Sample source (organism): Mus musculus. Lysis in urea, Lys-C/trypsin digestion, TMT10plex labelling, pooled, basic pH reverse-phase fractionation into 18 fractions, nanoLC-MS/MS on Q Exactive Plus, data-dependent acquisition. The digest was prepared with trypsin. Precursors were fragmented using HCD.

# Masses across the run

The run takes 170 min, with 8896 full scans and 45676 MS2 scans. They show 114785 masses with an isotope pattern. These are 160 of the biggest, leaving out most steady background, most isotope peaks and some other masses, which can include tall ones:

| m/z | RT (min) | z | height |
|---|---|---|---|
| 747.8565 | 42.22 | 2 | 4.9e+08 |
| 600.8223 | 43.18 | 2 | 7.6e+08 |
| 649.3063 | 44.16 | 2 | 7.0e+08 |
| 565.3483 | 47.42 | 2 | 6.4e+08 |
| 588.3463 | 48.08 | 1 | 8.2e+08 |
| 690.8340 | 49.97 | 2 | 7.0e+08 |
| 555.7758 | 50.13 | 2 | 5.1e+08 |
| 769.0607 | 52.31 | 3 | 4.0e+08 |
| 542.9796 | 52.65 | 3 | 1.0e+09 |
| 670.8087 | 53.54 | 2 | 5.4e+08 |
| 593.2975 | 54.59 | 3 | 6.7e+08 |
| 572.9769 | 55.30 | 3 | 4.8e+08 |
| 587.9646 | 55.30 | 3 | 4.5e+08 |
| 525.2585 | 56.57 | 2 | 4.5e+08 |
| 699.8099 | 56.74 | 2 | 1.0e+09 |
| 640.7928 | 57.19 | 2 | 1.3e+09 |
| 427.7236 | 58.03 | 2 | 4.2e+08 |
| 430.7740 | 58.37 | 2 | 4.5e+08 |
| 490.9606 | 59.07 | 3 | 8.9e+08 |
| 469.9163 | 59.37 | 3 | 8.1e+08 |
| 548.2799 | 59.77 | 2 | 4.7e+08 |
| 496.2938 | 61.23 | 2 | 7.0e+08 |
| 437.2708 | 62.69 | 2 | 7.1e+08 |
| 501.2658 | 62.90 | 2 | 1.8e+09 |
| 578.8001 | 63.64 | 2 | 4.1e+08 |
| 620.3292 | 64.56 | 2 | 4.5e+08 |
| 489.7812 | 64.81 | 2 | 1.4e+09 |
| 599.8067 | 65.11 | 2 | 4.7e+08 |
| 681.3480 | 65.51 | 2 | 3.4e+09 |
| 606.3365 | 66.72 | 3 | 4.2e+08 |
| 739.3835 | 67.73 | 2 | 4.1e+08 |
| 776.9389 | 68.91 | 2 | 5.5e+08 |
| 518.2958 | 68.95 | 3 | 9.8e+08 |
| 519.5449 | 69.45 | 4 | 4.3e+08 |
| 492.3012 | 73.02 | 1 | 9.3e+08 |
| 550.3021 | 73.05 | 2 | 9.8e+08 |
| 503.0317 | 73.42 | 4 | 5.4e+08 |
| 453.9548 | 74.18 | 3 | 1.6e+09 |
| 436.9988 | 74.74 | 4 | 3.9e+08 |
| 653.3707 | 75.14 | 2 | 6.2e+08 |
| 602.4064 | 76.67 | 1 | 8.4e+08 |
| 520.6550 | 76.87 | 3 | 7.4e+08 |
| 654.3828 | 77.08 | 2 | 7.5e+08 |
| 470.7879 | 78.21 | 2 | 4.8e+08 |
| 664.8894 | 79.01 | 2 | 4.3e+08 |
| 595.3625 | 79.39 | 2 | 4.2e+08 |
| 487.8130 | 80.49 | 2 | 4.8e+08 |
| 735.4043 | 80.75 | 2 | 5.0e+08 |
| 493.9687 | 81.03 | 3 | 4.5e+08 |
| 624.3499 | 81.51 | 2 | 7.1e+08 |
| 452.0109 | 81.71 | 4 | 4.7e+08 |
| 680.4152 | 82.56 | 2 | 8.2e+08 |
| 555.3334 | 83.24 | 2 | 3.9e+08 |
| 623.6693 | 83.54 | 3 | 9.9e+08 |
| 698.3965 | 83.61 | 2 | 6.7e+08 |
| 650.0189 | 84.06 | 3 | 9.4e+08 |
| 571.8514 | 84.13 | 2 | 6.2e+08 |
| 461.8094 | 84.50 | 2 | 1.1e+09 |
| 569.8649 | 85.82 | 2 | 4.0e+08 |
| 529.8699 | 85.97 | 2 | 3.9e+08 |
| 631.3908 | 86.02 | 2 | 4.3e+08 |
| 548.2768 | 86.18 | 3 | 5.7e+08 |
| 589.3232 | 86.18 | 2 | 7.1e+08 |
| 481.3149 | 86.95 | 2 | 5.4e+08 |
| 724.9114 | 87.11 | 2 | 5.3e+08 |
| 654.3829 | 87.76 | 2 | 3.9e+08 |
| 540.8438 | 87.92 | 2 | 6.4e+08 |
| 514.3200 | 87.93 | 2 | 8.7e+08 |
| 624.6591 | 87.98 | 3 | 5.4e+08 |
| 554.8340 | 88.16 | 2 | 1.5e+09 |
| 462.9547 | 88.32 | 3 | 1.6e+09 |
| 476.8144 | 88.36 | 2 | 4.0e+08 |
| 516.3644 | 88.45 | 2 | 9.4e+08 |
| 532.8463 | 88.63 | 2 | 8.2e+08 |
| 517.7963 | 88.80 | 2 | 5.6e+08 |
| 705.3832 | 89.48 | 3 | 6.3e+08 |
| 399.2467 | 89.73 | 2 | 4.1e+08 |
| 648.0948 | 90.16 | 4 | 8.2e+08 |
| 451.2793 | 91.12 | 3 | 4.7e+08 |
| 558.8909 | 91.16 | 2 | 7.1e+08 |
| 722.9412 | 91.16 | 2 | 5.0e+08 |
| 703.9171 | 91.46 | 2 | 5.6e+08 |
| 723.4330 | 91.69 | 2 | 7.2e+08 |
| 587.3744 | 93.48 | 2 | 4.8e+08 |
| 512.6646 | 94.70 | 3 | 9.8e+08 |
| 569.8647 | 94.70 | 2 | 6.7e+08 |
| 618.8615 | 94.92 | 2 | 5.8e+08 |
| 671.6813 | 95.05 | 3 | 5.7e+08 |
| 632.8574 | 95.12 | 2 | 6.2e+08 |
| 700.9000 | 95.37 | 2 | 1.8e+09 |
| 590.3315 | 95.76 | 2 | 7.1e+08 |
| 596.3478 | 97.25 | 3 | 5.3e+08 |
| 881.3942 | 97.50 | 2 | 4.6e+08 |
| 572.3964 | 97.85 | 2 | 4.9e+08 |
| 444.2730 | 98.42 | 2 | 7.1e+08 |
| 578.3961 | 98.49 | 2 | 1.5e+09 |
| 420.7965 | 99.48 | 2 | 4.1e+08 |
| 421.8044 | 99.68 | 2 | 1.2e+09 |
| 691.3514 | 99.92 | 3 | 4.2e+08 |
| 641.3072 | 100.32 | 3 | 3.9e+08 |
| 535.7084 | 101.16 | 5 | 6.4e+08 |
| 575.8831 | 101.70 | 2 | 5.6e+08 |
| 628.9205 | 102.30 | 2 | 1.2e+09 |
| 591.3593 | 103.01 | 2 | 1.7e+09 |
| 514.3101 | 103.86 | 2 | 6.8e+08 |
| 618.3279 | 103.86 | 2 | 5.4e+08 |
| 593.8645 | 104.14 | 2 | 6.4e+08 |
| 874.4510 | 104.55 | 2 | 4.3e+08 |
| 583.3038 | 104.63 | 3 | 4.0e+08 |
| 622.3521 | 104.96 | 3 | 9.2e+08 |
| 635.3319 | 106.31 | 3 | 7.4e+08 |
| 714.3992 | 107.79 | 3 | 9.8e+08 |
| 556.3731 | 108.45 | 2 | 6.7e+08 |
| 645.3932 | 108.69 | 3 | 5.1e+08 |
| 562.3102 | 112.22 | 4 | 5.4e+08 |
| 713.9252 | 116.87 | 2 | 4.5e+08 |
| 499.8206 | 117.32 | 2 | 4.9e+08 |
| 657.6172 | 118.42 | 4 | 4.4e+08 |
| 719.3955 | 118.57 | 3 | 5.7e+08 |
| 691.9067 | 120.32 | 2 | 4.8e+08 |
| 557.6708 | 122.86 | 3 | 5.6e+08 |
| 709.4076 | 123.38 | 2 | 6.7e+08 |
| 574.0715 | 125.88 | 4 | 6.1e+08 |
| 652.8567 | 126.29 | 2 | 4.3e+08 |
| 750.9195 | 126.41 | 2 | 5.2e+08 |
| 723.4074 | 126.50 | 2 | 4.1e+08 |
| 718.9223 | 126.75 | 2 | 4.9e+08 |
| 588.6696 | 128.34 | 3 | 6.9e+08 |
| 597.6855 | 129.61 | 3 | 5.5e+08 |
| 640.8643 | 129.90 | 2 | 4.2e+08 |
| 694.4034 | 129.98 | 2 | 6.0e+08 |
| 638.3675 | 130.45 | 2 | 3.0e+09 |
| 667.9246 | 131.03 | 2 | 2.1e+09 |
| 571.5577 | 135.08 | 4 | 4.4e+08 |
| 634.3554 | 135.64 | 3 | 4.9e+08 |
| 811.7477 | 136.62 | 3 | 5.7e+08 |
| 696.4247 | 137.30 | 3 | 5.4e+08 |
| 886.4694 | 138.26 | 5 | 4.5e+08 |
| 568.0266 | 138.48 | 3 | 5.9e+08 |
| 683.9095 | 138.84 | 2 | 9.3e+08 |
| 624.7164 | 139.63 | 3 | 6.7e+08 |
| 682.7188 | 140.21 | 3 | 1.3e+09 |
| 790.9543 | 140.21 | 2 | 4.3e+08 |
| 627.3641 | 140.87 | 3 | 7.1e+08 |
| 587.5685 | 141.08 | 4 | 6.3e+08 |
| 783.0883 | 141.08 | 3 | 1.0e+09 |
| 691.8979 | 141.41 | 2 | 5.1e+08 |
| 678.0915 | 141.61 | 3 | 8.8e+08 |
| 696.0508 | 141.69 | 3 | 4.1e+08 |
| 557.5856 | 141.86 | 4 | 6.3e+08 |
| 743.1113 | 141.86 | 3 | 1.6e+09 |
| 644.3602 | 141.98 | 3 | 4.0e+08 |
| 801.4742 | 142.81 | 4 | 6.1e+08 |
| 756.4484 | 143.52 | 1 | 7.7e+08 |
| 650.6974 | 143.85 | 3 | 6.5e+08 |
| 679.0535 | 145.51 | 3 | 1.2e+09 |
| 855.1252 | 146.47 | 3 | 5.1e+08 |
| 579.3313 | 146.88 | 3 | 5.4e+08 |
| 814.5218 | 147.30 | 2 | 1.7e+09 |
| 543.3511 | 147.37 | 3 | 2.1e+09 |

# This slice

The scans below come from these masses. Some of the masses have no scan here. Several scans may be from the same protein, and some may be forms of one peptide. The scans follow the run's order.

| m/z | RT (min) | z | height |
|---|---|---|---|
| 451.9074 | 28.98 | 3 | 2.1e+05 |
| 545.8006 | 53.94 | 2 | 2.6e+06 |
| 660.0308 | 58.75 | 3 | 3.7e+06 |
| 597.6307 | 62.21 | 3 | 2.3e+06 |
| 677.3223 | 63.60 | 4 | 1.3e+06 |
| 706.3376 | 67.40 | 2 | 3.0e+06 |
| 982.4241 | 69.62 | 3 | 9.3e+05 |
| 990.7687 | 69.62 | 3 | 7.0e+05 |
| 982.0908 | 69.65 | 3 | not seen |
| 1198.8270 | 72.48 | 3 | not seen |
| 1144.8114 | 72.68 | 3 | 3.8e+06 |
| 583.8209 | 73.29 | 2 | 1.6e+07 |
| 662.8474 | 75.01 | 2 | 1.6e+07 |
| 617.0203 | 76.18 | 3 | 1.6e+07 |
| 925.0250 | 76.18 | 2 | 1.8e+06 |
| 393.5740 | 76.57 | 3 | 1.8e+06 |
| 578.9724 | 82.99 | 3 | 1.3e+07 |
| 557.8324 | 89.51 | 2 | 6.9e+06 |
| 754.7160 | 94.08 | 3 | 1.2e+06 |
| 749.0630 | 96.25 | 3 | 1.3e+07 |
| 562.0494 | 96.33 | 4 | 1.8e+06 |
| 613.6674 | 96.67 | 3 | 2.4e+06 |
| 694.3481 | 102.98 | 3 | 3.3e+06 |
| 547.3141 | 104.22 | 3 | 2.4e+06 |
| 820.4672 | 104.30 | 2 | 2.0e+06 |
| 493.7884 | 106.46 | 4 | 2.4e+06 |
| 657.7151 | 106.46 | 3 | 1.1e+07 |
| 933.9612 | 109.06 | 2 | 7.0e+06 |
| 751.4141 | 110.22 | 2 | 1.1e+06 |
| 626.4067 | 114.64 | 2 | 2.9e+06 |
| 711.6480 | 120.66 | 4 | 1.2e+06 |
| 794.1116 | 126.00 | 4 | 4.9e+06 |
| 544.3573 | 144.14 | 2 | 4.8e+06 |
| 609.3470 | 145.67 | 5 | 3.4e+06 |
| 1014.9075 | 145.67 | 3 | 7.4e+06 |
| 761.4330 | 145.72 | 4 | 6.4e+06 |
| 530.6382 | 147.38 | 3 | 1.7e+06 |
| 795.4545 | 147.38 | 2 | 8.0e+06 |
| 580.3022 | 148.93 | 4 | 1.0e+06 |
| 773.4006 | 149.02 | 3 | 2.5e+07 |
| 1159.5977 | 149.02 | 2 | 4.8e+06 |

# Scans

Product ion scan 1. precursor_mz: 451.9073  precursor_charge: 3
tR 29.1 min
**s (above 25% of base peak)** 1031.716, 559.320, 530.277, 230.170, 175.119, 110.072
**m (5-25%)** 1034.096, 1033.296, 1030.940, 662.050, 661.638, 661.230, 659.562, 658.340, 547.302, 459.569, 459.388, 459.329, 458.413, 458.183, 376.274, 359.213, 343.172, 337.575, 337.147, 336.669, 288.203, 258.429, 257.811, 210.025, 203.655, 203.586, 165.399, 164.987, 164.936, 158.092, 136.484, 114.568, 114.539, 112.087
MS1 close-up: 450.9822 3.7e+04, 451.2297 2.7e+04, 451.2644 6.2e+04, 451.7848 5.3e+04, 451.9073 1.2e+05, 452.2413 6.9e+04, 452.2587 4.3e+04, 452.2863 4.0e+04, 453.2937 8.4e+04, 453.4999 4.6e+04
Top hit: (+229.16)-EGNQHAAELR
Confidence: favoured, 80%
Alternative assignments: another sequence or form, outside chance, 20%
Interpreted peaks: y1 175.119 | y2 288.203 | y5 559.320 | b1 359.213 | b3 530.277 | b4 658.340 | y1-NH3 158.092 | imm. H 110.072 | imm. R-NH3 112.087 | tag ion 230.170

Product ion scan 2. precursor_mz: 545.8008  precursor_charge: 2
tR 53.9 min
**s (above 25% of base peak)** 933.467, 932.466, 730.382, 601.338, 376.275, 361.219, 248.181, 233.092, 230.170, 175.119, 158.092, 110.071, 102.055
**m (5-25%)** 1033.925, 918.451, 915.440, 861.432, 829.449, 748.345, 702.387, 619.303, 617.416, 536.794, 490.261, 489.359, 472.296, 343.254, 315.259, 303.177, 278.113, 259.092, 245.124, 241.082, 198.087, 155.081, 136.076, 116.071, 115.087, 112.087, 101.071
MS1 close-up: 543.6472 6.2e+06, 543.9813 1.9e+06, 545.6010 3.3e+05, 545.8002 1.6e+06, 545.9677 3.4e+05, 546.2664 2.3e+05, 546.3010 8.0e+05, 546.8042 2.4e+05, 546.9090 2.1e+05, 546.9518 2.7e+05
Top hit: (+229.16)-LEEEVSR
Confidence: secure, 99%
Interpreted peaks: y1 175.119 | y3 361.219 | y4 490.261 | y5 619.303 | y6 748.345 | b1 343.254 | b2 472.296 | b3 601.338 | b4 730.382 | b5 829.449 | y1-NH3 158.092 | y2-NH3 245.124 | a1 315.259 | a4 702.387 | precursor-H2O 2+ 536.794 | int(EE-H2O) 241.082 | int(EE) 259.092 | imm. E 102.055 | imm. R-NH3 112.087 | tag ion 230.170

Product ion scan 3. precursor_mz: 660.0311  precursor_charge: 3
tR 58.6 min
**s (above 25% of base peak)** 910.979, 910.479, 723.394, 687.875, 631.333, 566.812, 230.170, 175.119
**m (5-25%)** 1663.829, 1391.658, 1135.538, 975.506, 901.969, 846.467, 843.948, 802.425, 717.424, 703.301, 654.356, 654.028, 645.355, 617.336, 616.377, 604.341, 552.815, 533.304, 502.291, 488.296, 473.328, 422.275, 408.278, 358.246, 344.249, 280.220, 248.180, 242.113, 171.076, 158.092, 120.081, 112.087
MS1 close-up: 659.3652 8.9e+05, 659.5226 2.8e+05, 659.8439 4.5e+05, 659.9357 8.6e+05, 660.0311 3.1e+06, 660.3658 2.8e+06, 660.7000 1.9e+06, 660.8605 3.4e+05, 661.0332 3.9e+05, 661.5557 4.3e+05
Top hit: (+229.16)-K(+229.16)QQC(+57.02)EELATGTVR
Confidence: secure, 99%
Interpreted peaks: y1 175.119 | y5 533.304 | y6 604.341 | y7 717.424 | y8 846.467 | y9 975.506 | y10 1135.538 | y12 1391.658 | b2 2+ 358.246 | b3 2+ 422.275 | b4 2+ 502.291 | b5 2+ 566.812 | b6 2+ 631.333 | b7 2+ 687.875 | b8 2+ 723.394 | b10 2+ 802.425 | y1-NH3 158.092 | b11-H2O 2+ 843.948 | precursor-H2O 3+ 654.028 | precursor-NH3 3+ 654.356 | imm. R-NH3 112.087 | tag ion 230.170

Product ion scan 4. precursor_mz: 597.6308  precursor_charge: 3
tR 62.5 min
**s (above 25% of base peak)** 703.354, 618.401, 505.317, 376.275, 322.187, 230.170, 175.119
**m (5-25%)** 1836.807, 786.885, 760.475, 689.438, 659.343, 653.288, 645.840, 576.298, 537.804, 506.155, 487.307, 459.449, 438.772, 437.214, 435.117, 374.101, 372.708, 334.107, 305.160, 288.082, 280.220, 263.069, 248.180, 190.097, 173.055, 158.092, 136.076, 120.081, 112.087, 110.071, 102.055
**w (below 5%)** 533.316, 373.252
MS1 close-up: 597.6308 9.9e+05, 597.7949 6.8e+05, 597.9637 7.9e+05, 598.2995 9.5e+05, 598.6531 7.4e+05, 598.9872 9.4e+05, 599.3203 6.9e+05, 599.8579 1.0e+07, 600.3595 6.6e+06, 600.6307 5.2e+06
Top hit: (+229.16)-K(+229.16)TGMM(+15.99)DTDDFR
Confidence: probable, 95%
Interpreted peaks: y1 175.119 | y2 322.187 | y3 437.214 | y5 653.288 | b3 2+ 373.252 | b4 2+ 438.772 | y1-NH3 158.092 | y2-NH3 305.160 | precursor-CH4SO 3+ 576.298 | imm. R-NH3 112.087 | imm. F 120.081 | tag ion 230.170

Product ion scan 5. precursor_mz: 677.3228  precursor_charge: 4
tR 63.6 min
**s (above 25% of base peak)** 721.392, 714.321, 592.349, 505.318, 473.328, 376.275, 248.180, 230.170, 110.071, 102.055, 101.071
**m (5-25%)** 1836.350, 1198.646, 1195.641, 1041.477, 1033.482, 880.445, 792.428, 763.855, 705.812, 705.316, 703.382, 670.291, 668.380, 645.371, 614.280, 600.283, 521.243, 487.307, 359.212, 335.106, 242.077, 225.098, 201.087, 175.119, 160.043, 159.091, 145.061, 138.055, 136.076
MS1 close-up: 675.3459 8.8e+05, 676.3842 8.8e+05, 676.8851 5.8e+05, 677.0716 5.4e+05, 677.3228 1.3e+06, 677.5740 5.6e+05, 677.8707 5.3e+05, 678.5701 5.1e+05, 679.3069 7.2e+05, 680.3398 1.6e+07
Top hit: (+229.16)-HSESEQNWEAVDGSQAESEK(+229.16) isolated at M+1
Confidence: probable, 90%
Interpreted peaks: y1 376.275 | y2 505.318 | y3 592.349 | y4 721.392 | y5 792.428 | b7 1041.477 | b7 2+ 521.243 | b8 2+ 614.280 | b10 2+ 714.321 | b11 2+ 763.855 | y2-H2O 487.307 | y4-H2O 703.382 | b9-NH3 2+ 670.291 | b10-H2O 2+ 705.316 | b10-NH3 2+ 705.812 | int(GS) 145.061 | int(EA) 201.087 | imm. Q 101.071 | imm. E 102.055 | imm. H 110.071 | imm. W 159.091 | tag ion 230.170

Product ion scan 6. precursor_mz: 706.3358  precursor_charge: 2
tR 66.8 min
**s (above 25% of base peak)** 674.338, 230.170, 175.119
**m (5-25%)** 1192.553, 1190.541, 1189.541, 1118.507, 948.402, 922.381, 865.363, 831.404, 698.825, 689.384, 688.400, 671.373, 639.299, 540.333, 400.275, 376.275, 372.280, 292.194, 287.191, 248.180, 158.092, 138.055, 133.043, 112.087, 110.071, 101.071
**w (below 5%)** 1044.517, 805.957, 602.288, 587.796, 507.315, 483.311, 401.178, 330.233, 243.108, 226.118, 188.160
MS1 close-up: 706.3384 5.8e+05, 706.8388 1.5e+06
Top hit: (+229.16)-GLM(+15.99)GMC(+57.02)VNER
Confidence: probable, 85%
Alternative assignments: another sequence or form, outside chance, 15%
Interpreted peaks: y1 175.119 | y7 865.363 | b1 287.191 | b2 400.275 | y1-NH3 158.092 | y3-NH3 401.178 | y8-CH4SO 948.402 | b3-CH4SO 483.311 | b4-CH4SO 540.333 | b5-CH4SO 671.373 | b6-CH4SO 831.404 | b8-CH4SO 1044.517 | a2 372.280 | precursor-CH4SO 2+ 674.338 | imm. R-NH3 112.087 | imm. C(cam) 133.043 | tag ion 230.170

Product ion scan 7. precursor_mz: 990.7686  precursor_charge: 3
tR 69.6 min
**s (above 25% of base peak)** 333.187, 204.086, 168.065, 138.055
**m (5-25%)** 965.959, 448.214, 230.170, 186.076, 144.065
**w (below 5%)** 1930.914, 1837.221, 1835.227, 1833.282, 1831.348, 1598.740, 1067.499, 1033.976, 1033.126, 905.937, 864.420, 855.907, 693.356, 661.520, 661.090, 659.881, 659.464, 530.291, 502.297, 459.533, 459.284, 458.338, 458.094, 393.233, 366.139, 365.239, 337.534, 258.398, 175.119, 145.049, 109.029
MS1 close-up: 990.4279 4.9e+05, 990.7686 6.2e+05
Top hit: (+229.16)-YHYNC(+57.02)SLLDGTR, glycosylated (about 1241 Da of glycan, composition uncertain), taking the precursor as the M+1 isotope peak
Confidence: probable, 90%
Interpreted peaks: y1 175.119 | y3 333.187 | y4 448.214 | b1 393.233 | b2 530.291 | b3 693.356 | a1 365.239 | a2 502.297 | HexNAc fragment oxonium 138.055 | HexNAc fragment oxonium 144.065 | HexNAc-2H2O oxonium 168.065 | HexNAc-H2O oxonium 186.076 | HexNAc oxonium 204.086 | HexHexNAc oxonium 366.139 | Y0 2+ 864.420 | Y1 2+ 965.959 | Y2 2+ 1067.499 | Y1 1930.914 | tag ion 230.170

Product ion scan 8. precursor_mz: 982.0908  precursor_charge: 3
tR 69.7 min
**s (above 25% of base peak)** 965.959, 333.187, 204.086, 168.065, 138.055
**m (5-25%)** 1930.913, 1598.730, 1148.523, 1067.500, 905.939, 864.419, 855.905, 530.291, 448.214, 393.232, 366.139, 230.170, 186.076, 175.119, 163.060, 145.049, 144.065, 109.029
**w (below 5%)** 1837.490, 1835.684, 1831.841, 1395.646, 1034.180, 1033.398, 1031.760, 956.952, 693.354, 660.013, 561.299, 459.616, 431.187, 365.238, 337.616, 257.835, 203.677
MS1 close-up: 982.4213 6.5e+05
Top hit: (+229.16)-YHYN(+1216.42)C(+57.02)SLLDGTR
Confidence: probable, 90%
Interpreted peaks: y1 175.119 | y3 333.187 | y4 448.214 | y5 561.299 | b1 393.232 | b2 530.291 | b3 693.354 | b9 1395.646 | y4-NH3 431.187 | a1 365.238 | HexNAc fragment oxonium 138.055 | HexNAc fragment oxonium 144.065 | HexNAc-2H2O oxonium 168.065 | HexNAc-H2O oxonium 186.076 | HexNAc oxonium 204.086 | HexHexNAc oxonium 366.139 | Y0 2+ 864.419 | Y1 2+ 965.959 | Y2 2+ 1067.500 | Y3 2+ 1148.523 | Y1 1930.913 | tag ion 230.170

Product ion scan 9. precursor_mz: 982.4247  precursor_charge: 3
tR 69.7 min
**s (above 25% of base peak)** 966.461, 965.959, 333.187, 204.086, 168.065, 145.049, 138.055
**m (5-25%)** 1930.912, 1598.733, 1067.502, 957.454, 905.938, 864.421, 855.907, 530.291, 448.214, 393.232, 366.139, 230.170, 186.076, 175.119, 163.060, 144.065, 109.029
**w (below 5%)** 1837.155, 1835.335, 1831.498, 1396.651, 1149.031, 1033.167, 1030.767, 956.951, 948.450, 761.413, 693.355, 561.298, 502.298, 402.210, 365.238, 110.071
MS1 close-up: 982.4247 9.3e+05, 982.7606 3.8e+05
Top hit: (+229.16)-YHYN(+1216.42)C(+57.02)SLLDGTR isolated at M+1
Confidence: probable, 90%
Interpreted peaks: y1 175.119 | y3 333.187 | y4 448.214 | y5 561.298 | y7 761.413 | b1 393.232 | b2 530.291 | b3 693.355 | a1 365.238 | a2 502.298 | HexNAc fragment oxonium 138.055 | HexNAc fragment oxonium 144.065 | HexNAc-2H2O oxonium 168.065 | HexNAc-H2O oxonium 186.076 | HexNAc oxonium 204.086 | HexHexNAc oxonium 366.139 | Y0 2+ 864.421 | Y1 2+ 965.959 | Y2 2+ 1067.502 | Y1 1930.912 | imm. H 110.071 | tag ion 230.170 | Y1 2+ iso1 966.461

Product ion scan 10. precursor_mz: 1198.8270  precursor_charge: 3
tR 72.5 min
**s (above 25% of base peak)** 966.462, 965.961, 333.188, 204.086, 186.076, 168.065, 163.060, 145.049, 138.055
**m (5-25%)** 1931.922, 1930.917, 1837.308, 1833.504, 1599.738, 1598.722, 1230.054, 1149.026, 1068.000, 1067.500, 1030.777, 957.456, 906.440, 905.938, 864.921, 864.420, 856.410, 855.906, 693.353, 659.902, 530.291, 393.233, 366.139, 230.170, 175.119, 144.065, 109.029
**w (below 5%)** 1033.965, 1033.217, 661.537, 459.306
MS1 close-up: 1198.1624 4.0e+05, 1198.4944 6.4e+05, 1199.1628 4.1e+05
Top hit: (+229.16)-YHYN(+1864.63)C(+57.02)SLLDGTR isolated at M+2
Confidence: probable, 90%
Interpreted peaks: y1 175.119 | y3 333.188 | b1 393.233 | b2 530.291 | b3 693.353 | HexNAc fragment oxonium 138.055 | HexNAc fragment oxonium 144.065 | HexNAc-2H2O oxonium 168.065 | HexNAc-H2O oxonium 186.076 | HexNAc oxonium 204.086 | HexHexNAc oxonium 366.139 | Y0 2+ 864.420 | Y1 2+ 965.961 | Y2 2+ 1067.500 | Y1 1930.917 | tag ion 230.170 | Y0 2+ iso1 864.921 | Y1 2+ iso1 966.462 | Y2 2+ iso1 1068.000 | Y1 iso1 1931.922

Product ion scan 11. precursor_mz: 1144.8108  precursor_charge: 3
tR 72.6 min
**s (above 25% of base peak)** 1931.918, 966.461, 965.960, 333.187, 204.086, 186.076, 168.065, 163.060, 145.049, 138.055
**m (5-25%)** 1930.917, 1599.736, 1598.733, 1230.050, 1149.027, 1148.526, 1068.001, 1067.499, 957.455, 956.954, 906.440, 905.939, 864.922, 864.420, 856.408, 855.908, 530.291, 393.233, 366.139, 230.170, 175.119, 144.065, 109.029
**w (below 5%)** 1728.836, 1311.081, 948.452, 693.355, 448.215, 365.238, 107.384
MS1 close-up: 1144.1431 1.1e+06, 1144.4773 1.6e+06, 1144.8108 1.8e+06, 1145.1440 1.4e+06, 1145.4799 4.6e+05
Top hit: (+229.16)-YHYN(+1702.58)C(+57.02)SLLDGTR isolated at M+2
Confidence: probable, 90%
Interpreted peaks: y1 175.119 | y3 333.187 | y4 448.215 | b1 393.233 | b2 530.291 | b3 693.355 | a1 365.238 | HexNAc fragment oxonium 138.055 | HexNAc fragment oxonium 144.065 | HexNAc-2H2O oxonium 168.065 | HexNAc-H2O oxonium 186.076 | HexNAc oxonium 204.086 | HexHexNAc oxonium 366.139 | Y0 2+ 864.420 | Y1 2+ 965.960 | Y2 2+ 1067.499 | Y3 2+ 1148.526 | Y1 1930.917 | tag ion 230.170 | Y0 2+ iso1 864.922 | Y1 2+ iso1 966.461 | Y2 2+ iso1 1068.001 | Y3 2+ iso1 1149.027 | Y1 iso1 1931.918

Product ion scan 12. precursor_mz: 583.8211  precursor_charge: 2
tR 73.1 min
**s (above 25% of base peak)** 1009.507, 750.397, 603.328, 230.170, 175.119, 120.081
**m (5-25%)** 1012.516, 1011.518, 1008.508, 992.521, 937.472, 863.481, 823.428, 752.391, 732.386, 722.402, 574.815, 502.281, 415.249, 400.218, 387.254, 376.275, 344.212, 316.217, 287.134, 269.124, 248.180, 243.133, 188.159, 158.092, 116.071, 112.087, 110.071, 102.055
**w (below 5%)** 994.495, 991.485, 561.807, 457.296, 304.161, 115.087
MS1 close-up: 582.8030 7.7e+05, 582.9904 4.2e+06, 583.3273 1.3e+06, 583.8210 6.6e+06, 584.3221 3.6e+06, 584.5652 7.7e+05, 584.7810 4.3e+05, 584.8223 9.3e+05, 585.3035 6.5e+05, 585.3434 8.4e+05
Top hit: (+229.16)-NASTFLER
Confidence: secure, 99%
Interpreted peaks: y1 175.119 | y2 304.161 | y6 752.391 | y7 823.428 | b1 344.212 | b2 415.249 | b3 502.281 | b4 603.328 | b5 750.397 | b6 863.481 | b7 992.521 | y1-NH3 158.092 | y2-NH3 287.134 | y3-NH3 400.218 | b5-H2O 732.386 | a1 316.217 | a2 387.254 | a5 722.402 | precursor-H2O 2+ 574.815 | int(LE) 243.133 | imm. E 102.055 | imm. R-NH3 112.087 | imm. F 120.081 | tag ion 230.170

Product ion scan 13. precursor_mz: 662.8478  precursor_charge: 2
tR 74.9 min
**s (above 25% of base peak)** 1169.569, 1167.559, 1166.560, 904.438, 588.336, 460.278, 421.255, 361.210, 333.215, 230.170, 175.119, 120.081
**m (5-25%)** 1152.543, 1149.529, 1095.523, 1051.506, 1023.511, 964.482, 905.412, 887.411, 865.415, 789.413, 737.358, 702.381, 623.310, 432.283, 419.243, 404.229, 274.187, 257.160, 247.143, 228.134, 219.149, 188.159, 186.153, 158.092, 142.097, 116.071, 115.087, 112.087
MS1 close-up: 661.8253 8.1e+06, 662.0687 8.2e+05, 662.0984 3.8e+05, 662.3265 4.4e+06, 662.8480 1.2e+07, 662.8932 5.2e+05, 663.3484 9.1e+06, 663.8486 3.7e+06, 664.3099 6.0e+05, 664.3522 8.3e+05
Top hit: (+229.16)-MVQNSDFVR
Confidence: secure, 99%
Interpreted peaks: y1 175.119 | y2 274.187 | y3 421.255 | y5 623.310 | y6 737.358 | y7 865.415 | y8 964.482 | b1 361.210 | b2 460.278 | b3 588.336 | b4 702.381 | b5 789.413 | b6 904.438 | b7 1051.506 | y1-NH3 158.092 | y2-NH3 257.160 | y3-NH3 404.229 | b6-NH3 887.411 | a1 333.215 | a2 432.283 | a7 1023.511 | int(FV-CO) 219.149 | int(VQ) 228.134 | int(FV) 247.143 | imm. R-NH3 112.087 | imm. F 120.081 | tag ion 230.170

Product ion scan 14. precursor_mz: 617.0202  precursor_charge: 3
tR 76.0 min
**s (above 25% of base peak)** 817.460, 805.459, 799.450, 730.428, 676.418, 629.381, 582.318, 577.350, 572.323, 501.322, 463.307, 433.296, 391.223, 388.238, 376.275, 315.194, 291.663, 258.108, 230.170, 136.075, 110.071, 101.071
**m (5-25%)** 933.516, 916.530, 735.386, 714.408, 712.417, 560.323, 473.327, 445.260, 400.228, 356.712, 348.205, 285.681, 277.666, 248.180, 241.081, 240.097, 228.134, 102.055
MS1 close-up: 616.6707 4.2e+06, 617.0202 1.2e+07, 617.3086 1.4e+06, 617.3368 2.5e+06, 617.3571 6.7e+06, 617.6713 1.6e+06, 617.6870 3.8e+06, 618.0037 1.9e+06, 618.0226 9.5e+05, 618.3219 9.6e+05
Top hit: (+229.16)-GTIQTSVQEVNSK(+229.16)
Confidence: secure, 99%
Interpreted peaks: y1 376.275 | y2 463.307 | y3 577.350 | y4 676.418 | y5 805.459 | y6 933.516 | b2 388.238 | b3 501.322 | b4 629.381 | b5 730.428 | b6 817.460 | b7 916.530 | b5-H2O 712.417 | b6-H2O 799.450 | a3 473.327 | int(VQ) 228.134 | int(QE-H2O) 240.097 | int(QE) 258.108 | imm. Q 101.071 | imm. E 102.055 | tag ion 230.170

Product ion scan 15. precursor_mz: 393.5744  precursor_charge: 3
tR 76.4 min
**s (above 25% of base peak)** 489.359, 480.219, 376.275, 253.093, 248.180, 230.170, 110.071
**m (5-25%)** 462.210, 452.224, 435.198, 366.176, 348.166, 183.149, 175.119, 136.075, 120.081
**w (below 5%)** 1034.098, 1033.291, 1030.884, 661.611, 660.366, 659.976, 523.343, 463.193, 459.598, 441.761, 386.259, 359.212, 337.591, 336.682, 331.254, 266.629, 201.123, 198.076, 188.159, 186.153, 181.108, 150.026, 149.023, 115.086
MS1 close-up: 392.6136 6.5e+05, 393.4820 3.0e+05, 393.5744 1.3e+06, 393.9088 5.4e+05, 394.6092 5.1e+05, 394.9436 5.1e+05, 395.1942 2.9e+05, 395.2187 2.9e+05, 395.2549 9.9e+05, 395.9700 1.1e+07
Top hit: HDLNPLIK(+229.16)
Confidence: secure, 99%
Interpreted peaks: y1 376.275 | y2 489.359 | b2 253.093 | b3 366.176 | b4 480.219 | b3-H2O 348.166 | b4-H2O 462.210 | b4-NH3 463.193 | a4 452.224 | imm. H 110.071 | tag ion 230.170

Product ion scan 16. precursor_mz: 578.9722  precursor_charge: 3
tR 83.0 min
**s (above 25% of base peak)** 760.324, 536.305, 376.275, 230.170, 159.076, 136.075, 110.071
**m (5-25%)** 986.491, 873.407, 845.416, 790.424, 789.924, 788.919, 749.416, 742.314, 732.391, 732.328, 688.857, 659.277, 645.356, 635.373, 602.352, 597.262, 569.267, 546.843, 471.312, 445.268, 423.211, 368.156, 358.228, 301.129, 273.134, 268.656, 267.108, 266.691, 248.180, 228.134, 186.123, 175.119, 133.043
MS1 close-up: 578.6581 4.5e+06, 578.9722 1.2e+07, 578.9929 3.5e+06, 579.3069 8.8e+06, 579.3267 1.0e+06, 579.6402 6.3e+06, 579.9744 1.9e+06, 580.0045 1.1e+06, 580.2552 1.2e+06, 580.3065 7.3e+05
Top hit: TGATEHYLINVC(+57.02)K(+229.16)
Confidence: secure, 99%
Interpreted peaks: y1 376.275 | y2 536.305 | y2 2+ 268.656 | y3 635.373 | y4 749.416 | y11 2+ 788.919 | b2 159.076 | b6 597.262 | b7 760.324 | b8 873.407 | b9 986.491 | y4-NH3 732.391 | b7-H2O 742.314 | a6 569.267 | a7 732.328 | a8 845.416 | int(IN) 228.134 | int(EH) 267.108 | int(HY-CO) 273.134 | int(HY) 301.129 | int(TEH) 368.156 | imm. H 110.071 | imm. C(cam) 133.043 | imm. Y 136.075 | tag ion 230.170

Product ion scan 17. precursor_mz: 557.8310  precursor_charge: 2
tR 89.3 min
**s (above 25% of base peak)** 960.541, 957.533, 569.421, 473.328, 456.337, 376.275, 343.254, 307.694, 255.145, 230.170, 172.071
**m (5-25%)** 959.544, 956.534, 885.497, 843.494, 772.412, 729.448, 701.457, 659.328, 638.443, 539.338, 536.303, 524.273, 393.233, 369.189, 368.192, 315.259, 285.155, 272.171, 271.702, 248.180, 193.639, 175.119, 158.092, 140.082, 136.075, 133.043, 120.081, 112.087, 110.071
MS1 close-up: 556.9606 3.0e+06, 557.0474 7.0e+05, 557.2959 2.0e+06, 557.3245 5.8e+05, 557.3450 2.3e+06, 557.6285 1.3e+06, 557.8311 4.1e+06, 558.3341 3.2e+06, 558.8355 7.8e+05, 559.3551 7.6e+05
Top hit: (+229.16)-LLLC(+57.02)NPR
Confidence: secure, 99%
Interpreted peaks: y1 175.119 | y2 272.171 | y5 659.328 | y6 772.412 | b1 343.254 | b2 456.337 | b3 569.421 | b4 729.448 | b5 843.494 | y1-NH3 158.092 | y2-NH3 255.145 | y3-NH3 369.189 | a1 315.259 | a4 701.457 | imm. R-NH3 112.087 | imm. C(cam) 133.043 | tag ion 230.170

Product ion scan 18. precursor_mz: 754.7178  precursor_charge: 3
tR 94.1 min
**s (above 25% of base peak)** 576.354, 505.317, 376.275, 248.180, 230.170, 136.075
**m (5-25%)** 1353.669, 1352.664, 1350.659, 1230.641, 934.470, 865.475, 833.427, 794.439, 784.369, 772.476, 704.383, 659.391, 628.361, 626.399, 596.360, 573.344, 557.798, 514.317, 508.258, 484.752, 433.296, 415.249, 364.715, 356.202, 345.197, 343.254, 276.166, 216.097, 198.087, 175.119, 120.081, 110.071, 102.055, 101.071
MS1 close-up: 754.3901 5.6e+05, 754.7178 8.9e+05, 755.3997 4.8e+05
Top hit: (+229.16)-NAVNM(+15.99)QETYTAYLIETR
Confidence: probable, 90%
Interpreted peaks: y1 175.119 | y2 276.166 | y6 794.439 | y7 865.475 | y10 1230.641 | b2 415.249 | b3 514.317 | b4 628.361 | imm. Q 101.071 | imm. E 102.055 | imm. Y 136.075 | tag ion 230.170
Likely interfering peptide: (+229.16)-LTEMETM(+15.99)QSQLM(+15.99)AEK(+229.16)/3 at m/z 754.05, with y1 376.275 | y2 505.317 | b3 573.344 | y3 576.354 | b4 704.383 | b5 833.427 | b6 934.470

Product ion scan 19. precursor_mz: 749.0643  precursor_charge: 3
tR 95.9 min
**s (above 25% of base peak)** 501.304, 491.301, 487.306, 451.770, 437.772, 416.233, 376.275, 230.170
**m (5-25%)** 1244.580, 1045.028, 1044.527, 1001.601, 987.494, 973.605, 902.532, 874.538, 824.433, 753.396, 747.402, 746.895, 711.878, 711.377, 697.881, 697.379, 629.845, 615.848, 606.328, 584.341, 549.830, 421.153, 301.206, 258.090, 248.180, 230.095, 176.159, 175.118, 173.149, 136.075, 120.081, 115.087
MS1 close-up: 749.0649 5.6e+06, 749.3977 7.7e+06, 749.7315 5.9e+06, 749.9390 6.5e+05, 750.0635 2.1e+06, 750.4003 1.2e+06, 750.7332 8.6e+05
Top hit: (+229.16)-ADK(+229.16)EVPC(+57.02)YAFDDK(+229.16)
Confidence: secure, 99%
Interpreted peaks: y1 376.275 | y2 491.301 | y3 606.328 | y4 753.396 | y5 824.433 | y6 987.494 | y8 1244.580 | b1 301.206 | b2 416.233 | b4 902.532 | b4 2+ 451.770 | b5 1001.601 | b5 2+ 501.304 | b6 2+ 549.830 | b7 2+ 629.845 | b8 2+ 711.377 | b9 2+ 746.895 | a4 874.538 | a5 973.605 | int(PC(+57.02)-CO) 230.095 | int(PC(+57.02)) 258.090 | int(PC(+57.02)Y) 421.153 | int(K(+229.16)E) 487.306 | imm. F 120.081 | imm. Y 136.075 | tag ion 230.170 | b8 2+ iso1 711.878 | b9 2+ iso1 747.402

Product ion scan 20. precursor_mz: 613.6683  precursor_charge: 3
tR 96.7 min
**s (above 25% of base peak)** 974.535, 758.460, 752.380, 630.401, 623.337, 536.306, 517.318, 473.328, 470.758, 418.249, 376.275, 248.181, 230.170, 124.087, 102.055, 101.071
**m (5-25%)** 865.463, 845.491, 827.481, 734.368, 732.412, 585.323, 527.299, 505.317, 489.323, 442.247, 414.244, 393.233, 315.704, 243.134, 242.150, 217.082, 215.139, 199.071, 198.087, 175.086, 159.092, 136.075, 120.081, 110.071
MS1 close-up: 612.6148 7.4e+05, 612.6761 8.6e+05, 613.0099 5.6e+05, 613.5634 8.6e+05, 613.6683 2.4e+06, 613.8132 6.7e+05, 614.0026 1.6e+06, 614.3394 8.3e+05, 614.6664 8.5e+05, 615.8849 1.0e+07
Top hit: (+229.16)-STVLQSELESC(+57.02)K(+229.16)
Confidence: secure, 99%
Interpreted peaks: y1 376.275 | y2 536.306 | y3 623.337 | y4 752.380 | y5 865.463 | b2 418.249 | b3 517.318 | b4 630.401 | b5 758.460 | b6 845.491 | b7 974.535 | y4-H2O 734.368 | b6-H2O 827.481 | a3 489.323 | int(SE-H2O) 199.071 | int(EL-CO) 215.139 | int(SE) 217.082 | int(LQ) 242.150 | int(EL) 243.134 | imm. Q 101.071 | imm. E 102.055 | tag ion 230.170

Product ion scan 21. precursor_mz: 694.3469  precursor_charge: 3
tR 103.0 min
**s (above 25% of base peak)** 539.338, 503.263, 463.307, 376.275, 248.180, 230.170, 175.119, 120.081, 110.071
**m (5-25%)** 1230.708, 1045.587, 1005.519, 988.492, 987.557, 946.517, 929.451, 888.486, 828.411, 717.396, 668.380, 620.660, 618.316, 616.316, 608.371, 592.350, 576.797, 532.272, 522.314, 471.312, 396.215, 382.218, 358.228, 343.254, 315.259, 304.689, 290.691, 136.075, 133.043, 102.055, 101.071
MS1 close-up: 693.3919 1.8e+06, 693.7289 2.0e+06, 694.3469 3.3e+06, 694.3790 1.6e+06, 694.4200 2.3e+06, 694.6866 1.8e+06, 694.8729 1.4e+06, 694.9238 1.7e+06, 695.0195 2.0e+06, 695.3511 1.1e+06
Top hit: (+229.16)-RFEEVDFTC(+57.02)EYK(+229.16)
Confidence: probable, 90%
Interpreted peaks: y1 376.275 | y2 539.338 | y3 668.380 | y4 828.411 | y5 929.451 | b4 2+ 396.215 | b6 1005.519 | b6 2+ 503.263 | b7 2+ 576.797 | y2-NH3 522.314 | b6-NH3 988.492 | b8-H2O 2+ 618.316 | imm. E 102.055 | imm. F 120.081 | imm. C(cam) 133.043 | imm. Y 136.075 | tag ion 230.170

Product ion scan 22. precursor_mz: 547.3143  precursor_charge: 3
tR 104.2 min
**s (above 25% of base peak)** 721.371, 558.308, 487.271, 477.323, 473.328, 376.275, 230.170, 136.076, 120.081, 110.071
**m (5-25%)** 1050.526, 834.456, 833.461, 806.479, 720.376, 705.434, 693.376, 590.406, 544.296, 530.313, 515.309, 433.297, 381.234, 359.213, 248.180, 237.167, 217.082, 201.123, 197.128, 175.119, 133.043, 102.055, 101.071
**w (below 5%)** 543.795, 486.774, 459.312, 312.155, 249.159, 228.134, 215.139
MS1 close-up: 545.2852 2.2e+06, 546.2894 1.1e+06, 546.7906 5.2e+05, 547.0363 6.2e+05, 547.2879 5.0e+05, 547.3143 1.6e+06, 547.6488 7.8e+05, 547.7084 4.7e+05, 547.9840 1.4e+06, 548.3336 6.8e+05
Top hit: (+229.16)-EQAYLTDLTK(+229.16)
Confidence: secure, 99%
Interpreted peaks: y1 376.275 | y2 477.323 | y3 590.406 | y4 705.434 | y5 806.479 | b1 359.213 | b2 487.271 | b3 558.308 | b4 721.371 | b5 834.456 | b7 1050.526 | y2-H2O 459.312 | a3 530.313 | a4 693.376 | int(LT-H2O) 197.128 | int(LT) 215.139 | int(TD) 217.082 | imm. Q 101.071 | imm. E 102.055 | imm. Y 136.076 | tag ion 230.170

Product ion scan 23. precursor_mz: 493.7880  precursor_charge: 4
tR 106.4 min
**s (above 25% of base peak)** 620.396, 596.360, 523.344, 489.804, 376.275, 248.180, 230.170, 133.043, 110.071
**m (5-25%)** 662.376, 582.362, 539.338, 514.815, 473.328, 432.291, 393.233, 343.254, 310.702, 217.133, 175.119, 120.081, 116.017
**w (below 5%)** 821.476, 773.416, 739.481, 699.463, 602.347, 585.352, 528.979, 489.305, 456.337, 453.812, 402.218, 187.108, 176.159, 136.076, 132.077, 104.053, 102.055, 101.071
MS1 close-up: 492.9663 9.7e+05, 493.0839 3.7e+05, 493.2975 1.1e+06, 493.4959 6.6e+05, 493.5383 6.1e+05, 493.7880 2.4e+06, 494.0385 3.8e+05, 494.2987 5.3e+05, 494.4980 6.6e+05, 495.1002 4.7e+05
Top hit: (+229.16)-YLK(+229.16)DVNC(+57.02)PFK(+229.16) isolated at M+1
Confidence: secure, 99%
Interpreted peaks: y1 376.275 | y2 523.344 | y3 620.396 | y3 2+ 310.702 | b1 393.233 | b3 2+ 432.291 | b4 2+ 489.804 | b5 2+ 539.338 | b6 2+ 596.360 | imm. F 120.081 | imm. C(cam) 133.043 | imm. Y 136.076 | tag ion 230.170

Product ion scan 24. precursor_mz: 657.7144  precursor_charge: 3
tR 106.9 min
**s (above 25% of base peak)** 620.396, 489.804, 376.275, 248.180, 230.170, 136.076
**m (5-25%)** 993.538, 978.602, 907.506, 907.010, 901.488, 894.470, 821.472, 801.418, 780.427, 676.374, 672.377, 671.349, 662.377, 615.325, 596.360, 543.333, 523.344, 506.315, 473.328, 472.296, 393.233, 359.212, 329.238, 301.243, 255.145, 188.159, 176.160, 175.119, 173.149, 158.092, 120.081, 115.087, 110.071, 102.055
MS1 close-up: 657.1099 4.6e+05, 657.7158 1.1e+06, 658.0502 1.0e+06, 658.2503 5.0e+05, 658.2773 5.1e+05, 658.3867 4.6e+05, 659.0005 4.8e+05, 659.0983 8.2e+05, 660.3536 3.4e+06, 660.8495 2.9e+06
Top hit: (+229.16)-YLK(+229.16)DVNC(+57.02)PFK(+229.16)
Confidence: secure, 99%
Interpreted peaks: y1 376.275 | y2 523.344 | y3 620.396 | y4 780.427 | y5 894.470 | y6 993.538 | b1 393.233 | b2 506.315 | b4 978.602 | b4 2+ 489.804 | b6 2+ 596.360 | b7 2+ 676.374 | imm. F 120.081 | imm. Y 136.076 | tag ion 230.170

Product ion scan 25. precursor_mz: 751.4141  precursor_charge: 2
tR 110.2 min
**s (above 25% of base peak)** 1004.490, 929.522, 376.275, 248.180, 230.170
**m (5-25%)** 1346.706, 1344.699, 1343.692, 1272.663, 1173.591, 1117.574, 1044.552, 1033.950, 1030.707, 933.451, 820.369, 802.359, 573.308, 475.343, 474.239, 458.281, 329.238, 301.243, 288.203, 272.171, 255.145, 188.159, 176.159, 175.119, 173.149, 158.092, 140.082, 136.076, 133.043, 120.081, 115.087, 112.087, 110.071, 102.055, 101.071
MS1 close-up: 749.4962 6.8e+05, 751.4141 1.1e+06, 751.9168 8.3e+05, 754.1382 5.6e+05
Top hit: (+229.16)-VEDC(+57.02)SIALLPR
Confidence: secure, 99%
Interpreted peaks: y1 175.119 | y2 272.171 | y8 929.522 | y9 1044.552 | y10 1173.591 | b1 329.238 | b2 458.281 | b3 573.308 | b5 820.369 | b6 933.451 | b7 1004.490 | b8 1117.574 | y1-NH3 158.092 | y2-NH3 255.145 | b5-H2O 802.359 | a1 301.243 | imm. E 102.055 | imm. R-NH3 112.087 | imm. C(cam) 133.043 | tag ion 230.170

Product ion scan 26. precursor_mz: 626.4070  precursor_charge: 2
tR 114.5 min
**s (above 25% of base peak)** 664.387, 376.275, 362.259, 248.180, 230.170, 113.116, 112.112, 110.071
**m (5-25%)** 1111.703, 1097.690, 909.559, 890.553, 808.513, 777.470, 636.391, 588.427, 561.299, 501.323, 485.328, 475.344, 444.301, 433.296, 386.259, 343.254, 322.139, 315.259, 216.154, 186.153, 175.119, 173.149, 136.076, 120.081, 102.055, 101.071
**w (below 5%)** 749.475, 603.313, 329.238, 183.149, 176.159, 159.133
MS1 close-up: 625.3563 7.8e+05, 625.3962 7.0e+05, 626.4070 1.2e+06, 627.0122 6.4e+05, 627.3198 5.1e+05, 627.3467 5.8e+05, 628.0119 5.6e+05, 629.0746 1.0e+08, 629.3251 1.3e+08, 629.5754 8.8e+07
Top hit: (+229.16)-LTVFSVK(+229.16)
Confidence: outside chance, 25%
Alternative assignments: (+229.16)-LSSFIVK(+229.16), outside chance, 20%; (+229.16)-LYTGLVK(+229.16), outside chance, 15%; another sequence or form, uncertain, 40%
Interpreted peaks for the leading candidate: y1 376.275 | y2 475.344 | y5 808.513 | y6 909.559 | b1 343.254 | b2 444.301 | b5 777.470 | a1 315.259 | a5 749.475 | imm. F 120.081 | tag ion 230.170

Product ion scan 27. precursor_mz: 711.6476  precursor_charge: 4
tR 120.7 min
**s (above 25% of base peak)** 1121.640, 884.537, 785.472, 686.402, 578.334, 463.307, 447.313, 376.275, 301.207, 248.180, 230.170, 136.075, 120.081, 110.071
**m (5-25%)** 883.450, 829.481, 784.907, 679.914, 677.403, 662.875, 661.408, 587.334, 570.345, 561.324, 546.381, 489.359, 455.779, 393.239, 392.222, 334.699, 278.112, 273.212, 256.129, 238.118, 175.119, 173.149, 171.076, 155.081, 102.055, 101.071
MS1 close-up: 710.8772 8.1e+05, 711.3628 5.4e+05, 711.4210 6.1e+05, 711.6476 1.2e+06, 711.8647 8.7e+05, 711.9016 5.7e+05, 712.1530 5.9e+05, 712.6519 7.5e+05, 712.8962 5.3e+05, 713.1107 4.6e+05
Top hit: (+229.16)-AQASVVVLEPGTIQTSVQEVN(+0.98)SK(+229.16)
Confidence: probable, 90%
Interpreted peaks: y1 376.275 | y2 463.307 | y3 578.334 | y4 677.403 | b1 301.207 | b4 587.334 | b5 686.402 | b6 785.472 | b7 884.537 | a1 273.212 | int(PGT-H2O) 238.118 | int(PGT) 256.129 | imm. Q 101.071 | imm. E 102.055 | tag ion 230.170

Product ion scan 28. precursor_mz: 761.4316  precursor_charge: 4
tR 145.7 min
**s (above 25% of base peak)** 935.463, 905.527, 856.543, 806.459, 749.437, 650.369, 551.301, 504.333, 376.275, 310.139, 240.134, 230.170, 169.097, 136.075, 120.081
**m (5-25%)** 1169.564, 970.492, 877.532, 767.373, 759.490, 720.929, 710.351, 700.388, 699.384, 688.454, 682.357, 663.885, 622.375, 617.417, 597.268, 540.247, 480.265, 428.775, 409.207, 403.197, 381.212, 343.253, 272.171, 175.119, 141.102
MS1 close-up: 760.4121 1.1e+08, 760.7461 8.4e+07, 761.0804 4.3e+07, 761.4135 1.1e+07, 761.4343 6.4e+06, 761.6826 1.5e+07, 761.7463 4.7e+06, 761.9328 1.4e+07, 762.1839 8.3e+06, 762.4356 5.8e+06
Top hit: (+229.16)-SYAVVGVPPDVMGIGPAYAIPAALQK(+229.16)
Confidence: probable, 90%
Interpreted peaks: y1 376.275 | y2 504.333 | y3 617.417 | y4 688.454 | y5 759.490 | y6 856.543 | y6 2+ 428.775 | b2 480.265 | b3 551.301 | b4 650.369 | b5 749.437 | b6 806.459 | b7 905.527 | a4 622.375 | a7 877.532 | int(PA-CO) 141.102 | int(PA) 169.097 | int(PAA) 240.134 | int(PPD) 310.139 | int(PAYA) 403.197 | int(VPPD) 409.207 | int(PPDVM) 540.247 | int(PPDVMG) 597.268 | imm. Y 136.075 | tag ion 230.170

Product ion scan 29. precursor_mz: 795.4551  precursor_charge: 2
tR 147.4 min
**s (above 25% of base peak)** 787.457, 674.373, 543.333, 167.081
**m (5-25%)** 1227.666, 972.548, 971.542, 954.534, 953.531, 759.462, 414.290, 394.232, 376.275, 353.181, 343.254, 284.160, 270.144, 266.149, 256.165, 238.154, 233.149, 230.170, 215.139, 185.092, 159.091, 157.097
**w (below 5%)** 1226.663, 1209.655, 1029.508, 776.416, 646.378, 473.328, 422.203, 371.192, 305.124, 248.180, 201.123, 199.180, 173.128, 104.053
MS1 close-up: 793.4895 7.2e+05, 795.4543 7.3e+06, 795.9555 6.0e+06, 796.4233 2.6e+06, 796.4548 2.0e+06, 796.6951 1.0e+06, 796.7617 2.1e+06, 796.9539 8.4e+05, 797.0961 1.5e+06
Top hit: (+229.16)-LAEMLPSVSSILT
Confidence: secure, 99%
Interpreted peaks: y2 233.149 | b1 343.254 | b2 414.290 | b3 543.333 | b4 674.373 | b5 787.457 | b7 971.542 | y2-H2O 215.139 | b7-H2O 953.531 | b10-H2O 1226.663 | a4 646.378 | a5 759.462 | int(PS-CO) 157.097 | int(PS-H2O) 167.081 | int(SI-CO) 173.128 | int(PS) 185.092 | int(SI) 201.123 | int(PSV-H2O) 266.149 | int(PSV) 284.160 | int(PSVS) 371.192 | imm. M 104.053 | tag ion 230.170

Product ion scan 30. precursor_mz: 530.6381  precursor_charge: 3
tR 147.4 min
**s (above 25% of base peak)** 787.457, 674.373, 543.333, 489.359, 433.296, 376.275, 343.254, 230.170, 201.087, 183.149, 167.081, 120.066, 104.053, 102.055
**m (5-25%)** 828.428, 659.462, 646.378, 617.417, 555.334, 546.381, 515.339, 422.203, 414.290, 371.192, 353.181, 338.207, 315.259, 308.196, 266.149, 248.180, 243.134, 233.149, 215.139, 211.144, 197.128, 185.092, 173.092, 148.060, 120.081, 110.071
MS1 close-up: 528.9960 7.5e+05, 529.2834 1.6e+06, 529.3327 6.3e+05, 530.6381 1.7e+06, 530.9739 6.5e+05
The same neutral mass as scan 29, in a different charge state and at about the same time. The peaks in common include that scan's b1, b2, b3, b4, b5 and y2.
Top hit: (+229.16)-LAEMLPSVSSILT
Confidence: secure, 99%
Interpreted peaks: y1 120.066 | y2 233.149 | b1 343.254 | b2 414.290 | b3 543.333 | b4 674.373 | b5 787.457 | y1-H2O 102.055 | y2-H2O 215.139 | a1 315.259 | a3 515.339 | a4 646.378 | int(PS-H2O) 167.081 | int(AE-CO) 173.092 | int(LP-CO) 183.149 | int(PS) 185.092 | int(AE) 201.087 | int(LP) 211.144 | int(PSVS) 371.192 | imm. M 104.053 | tag ion 230.170

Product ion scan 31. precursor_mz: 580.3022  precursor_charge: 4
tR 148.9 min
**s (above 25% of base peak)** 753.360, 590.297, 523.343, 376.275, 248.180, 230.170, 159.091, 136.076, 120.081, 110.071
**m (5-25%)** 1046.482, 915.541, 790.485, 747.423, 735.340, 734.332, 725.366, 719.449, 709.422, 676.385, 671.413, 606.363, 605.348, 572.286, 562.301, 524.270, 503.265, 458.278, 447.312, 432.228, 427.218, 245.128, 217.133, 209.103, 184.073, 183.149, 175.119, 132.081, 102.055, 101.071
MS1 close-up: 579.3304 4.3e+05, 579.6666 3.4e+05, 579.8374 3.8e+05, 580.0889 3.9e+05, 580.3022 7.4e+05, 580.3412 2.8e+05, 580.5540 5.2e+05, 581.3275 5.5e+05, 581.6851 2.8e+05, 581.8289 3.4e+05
Top hit: (+229.16)-SDASYPPITDWFWFK(+229.16)
Confidence: secure, 99%
Interpreted peaks: y1 376.275 | y2 523.343 | y3 709.422 | b2 432.228 | b3 503.265 | b4 590.297 | b5 753.360 | b4-H2O 572.286 | a4 562.301 | a5 725.366 | int(PITD) 427.218 | int(PPITD) 524.270 | imm. F 120.081 | imm. Y 136.076 | imm. W 159.091 | tag ion 230.170

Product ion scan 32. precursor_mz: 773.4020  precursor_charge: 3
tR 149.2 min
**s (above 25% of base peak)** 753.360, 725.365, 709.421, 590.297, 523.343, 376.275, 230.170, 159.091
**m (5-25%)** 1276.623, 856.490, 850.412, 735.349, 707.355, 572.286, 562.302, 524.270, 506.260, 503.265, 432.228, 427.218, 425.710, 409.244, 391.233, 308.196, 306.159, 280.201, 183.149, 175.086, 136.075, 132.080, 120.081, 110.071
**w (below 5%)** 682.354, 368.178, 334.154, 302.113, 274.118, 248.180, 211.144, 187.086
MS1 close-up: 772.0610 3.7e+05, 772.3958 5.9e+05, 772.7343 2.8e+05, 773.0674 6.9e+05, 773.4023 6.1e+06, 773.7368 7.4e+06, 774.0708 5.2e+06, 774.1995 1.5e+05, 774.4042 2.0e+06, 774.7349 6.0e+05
The same neutral mass as scan 31, at another charge and at about the same time. The peaks in common include scan 31's b2, b3, b4, b5, y1, y2 and y3.
Top hit: (+229.16)-SDASYPPITDWFWFK(+229.16)
Confidence: secure, 99%
Interpreted peaks: y1 376.275 | y2 523.343 | y3 709.421 | y4 856.490 | b2 432.228 | b3 503.265 | b4 590.297 | b5 753.360 | b6 850.412 | b10 1276.623 | b4-H2O 572.286 | b5-H2O 735.349 | a4 562.302 | a5 725.365 | int(PI-CO) 183.149 | int(PI) 211.144 | int(DW-CO) 274.118 | int(DW) 302.113 | int(WF-CO) 306.159 | int(PPI) 308.196 | int(WF) 334.154 | int(PPIT) 409.244 | int(PITD) 427.218 | int(PPITD) 524.270 | imm. F 120.081 | imm. Y 136.075 | imm. W 159.091 | tag ion 230.170

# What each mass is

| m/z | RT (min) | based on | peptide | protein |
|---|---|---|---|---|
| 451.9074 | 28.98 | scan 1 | (+229.16)-EGNQHAAELR (uncertain) | Nf1, if the peptide is right |
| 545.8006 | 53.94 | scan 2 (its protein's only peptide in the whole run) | (+229.16)-LEEEVSR | Itprip (rests on one peptide) |
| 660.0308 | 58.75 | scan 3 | (+229.16)-K(+229.16)QQC(+57.02)EELATGTVR | Snx4 |
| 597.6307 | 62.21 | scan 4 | (+229.16)-K(+229.16)TGMM(+15.99)DTDDFR | Actn1 |
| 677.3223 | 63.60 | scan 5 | (+229.16)-HSESEQNWEAVDGSQAESEK(+229.16) isolated at M+1 | Igf2r |
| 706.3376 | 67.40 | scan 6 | (+229.16)-GLM(+15.99)GMC(+57.02)VNER | Fkbp10 |
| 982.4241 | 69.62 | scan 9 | (+229.16)-YHYN(+1216.42)C(+57.02)SLLDGTR isolated at M+1 | Fkbp10 |
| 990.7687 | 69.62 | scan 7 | (+229.16)-YHYNC(+57.02)SLLDGTR with an N-glycan of about 1241 Da, composition not settled, taking the precursor as the M+1 isotope peak | Fkbp10 |
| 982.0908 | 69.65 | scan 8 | (+229.16)-YHYN(+1216.42)C(+57.02)SLLDGTR | Fkbp10 |
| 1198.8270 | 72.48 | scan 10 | (+229.16)-YHYN(+1864.63)C(+57.02)SLLDGTR isolated at M+2 | Fkbp10 |
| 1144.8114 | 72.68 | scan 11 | (+229.16)-YHYN(+1702.58)C(+57.02)SLLDGTR isolated at M+2 | Fkbp10 |
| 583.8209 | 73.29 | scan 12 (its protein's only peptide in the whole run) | (+229.16)-NASTFLER | Luzp1 (rests on one peptide) |
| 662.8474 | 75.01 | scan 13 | (+229.16)-MVQNSDFVR | Fkbp10 |
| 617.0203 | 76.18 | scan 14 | (+229.16)-GTIQTSVQEVNSK(+229.16) | Bsg |
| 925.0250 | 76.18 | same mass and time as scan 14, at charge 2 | (+229.16)-GTIQTSVQEVNSK(+229.16) | Bsg |
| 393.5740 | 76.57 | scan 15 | HDLNPLIK(+229.16) | Igf2r |
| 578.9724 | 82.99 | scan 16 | TGATEHYLINVC(+57.02)K(+229.16) | Igf2r |
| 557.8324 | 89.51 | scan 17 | (+229.16)-LLLC(+57.02)NPR | Nf1 |
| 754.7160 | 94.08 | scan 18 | (+229.16)-NAVNM(+15.99)QETYTAYLIETR | Snx4 |
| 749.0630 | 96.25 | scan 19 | (+229.16)-ADK(+229.16)EVPC(+57.02)YAFDDK(+229.16) | Igf2r |
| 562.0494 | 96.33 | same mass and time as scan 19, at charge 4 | (+229.16)-ADK(+229.16)EVPC(+57.02)YAFDDK(+229.16) | Igf2r |
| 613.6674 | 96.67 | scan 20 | (+229.16)-STVLQSELESC(+57.02)K(+229.16) | Rabggta |
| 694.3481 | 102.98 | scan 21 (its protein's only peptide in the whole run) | (+229.16)-RFEEVDFTC(+57.02)EYK(+229.16) | Lig1 (rests on one peptide) |
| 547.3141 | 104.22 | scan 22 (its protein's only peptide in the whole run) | (+229.16)-EQAYLTDLTK(+229.16) | Tubgcp6 (rests on one peptide) |
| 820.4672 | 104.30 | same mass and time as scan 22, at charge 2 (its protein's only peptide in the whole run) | (+229.16)-EQAYLTDLTK(+229.16) | Tubgcp6 (rests on one peptide) |
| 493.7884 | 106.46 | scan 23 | (+229.16)-YLK(+229.16)DVNC(+57.02)PFK(+229.16) isolated at M+1 | RTRAF |
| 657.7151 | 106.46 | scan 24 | (+229.16)-YLK(+229.16)DVNC(+57.02)PFK(+229.16) | RTRAF |
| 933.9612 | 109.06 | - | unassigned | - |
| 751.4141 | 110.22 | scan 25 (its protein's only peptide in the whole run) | (+229.16)-VEDC(+57.02)SIALLPR | Ptprm (rests on one peptide) |
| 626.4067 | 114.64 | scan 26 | (+229.16)-LTVFSVK(+229.16) (only a guess) | - |
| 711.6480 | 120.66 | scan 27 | (+229.16)-AQASVVVLEPGTIQTSVQEVN(+0.98)SK(+229.16) | Bsg |
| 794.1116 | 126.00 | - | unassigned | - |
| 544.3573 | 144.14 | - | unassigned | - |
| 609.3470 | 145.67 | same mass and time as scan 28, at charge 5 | (+229.16)-SYAVVGVPPDVMGIGPAYAIPAALQK(+229.16) | Acaa1a (or a close relative) |
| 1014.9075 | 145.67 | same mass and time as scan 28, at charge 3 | (+229.16)-SYAVVGVPPDVMGIGPAYAIPAALQK(+229.16) | Acaa1a (or a close relative) |
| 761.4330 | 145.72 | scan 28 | (+229.16)-SYAVVGVPPDVMGIGPAYAIPAALQK(+229.16) | Acaa1a (or a close relative) |
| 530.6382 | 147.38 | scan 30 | (+229.16)-LAEMLPSVSSILT | Rabggta |
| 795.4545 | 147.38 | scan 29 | (+229.16)-LAEMLPSVSSILT | Rabggta |
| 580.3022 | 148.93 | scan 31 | (+229.16)-SDASYPPITDWFWFK(+229.16) | Bsg |
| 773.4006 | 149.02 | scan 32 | (+229.16)-SDASYPPITDWFWFK(+229.16) | Bsg |
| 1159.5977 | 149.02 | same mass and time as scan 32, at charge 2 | (+229.16)-SDASYPPITDWFWFK(+229.16) | Bsg |

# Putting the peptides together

- Scans 3 and 18: 2 peptides of Sorting nexin-4 (Snx4, Q91YJ2). These scans cover residues 72-88 and 339-351 of its 450 residues.
- Scans 5, 15, 16 and 19: 4 peptides of Cation-independent mannose-6-phosphate receptor (Igf2r, Q07113). These scans cover residues 163-175, 179-186, 487-506 and 1390-1402 of its 2483 residues.
- Scans 6, 7, 8, 9, 10, 11 and 13: 3 peptides of Peptidyl-prolyl cis-trans isomerase FKBP10 (Fkbp10, Q61576). These scans cover residues 104-113, 169-177 and 403-414 of its 581 residues.
- Scans 14, 27, 31 and 32: 3 peptides of Basigin (Bsg, P18572). These scans cover residues 130-152 and 244-258 of its 389 residues.
- Scans 20, 29 and 30: 2 peptides of Geranylgeranyl transferase type-2 subunit alpha (Rabggta, Q9JHK4). These scans cover residues 361-372 and 555-567 of its 567 residues.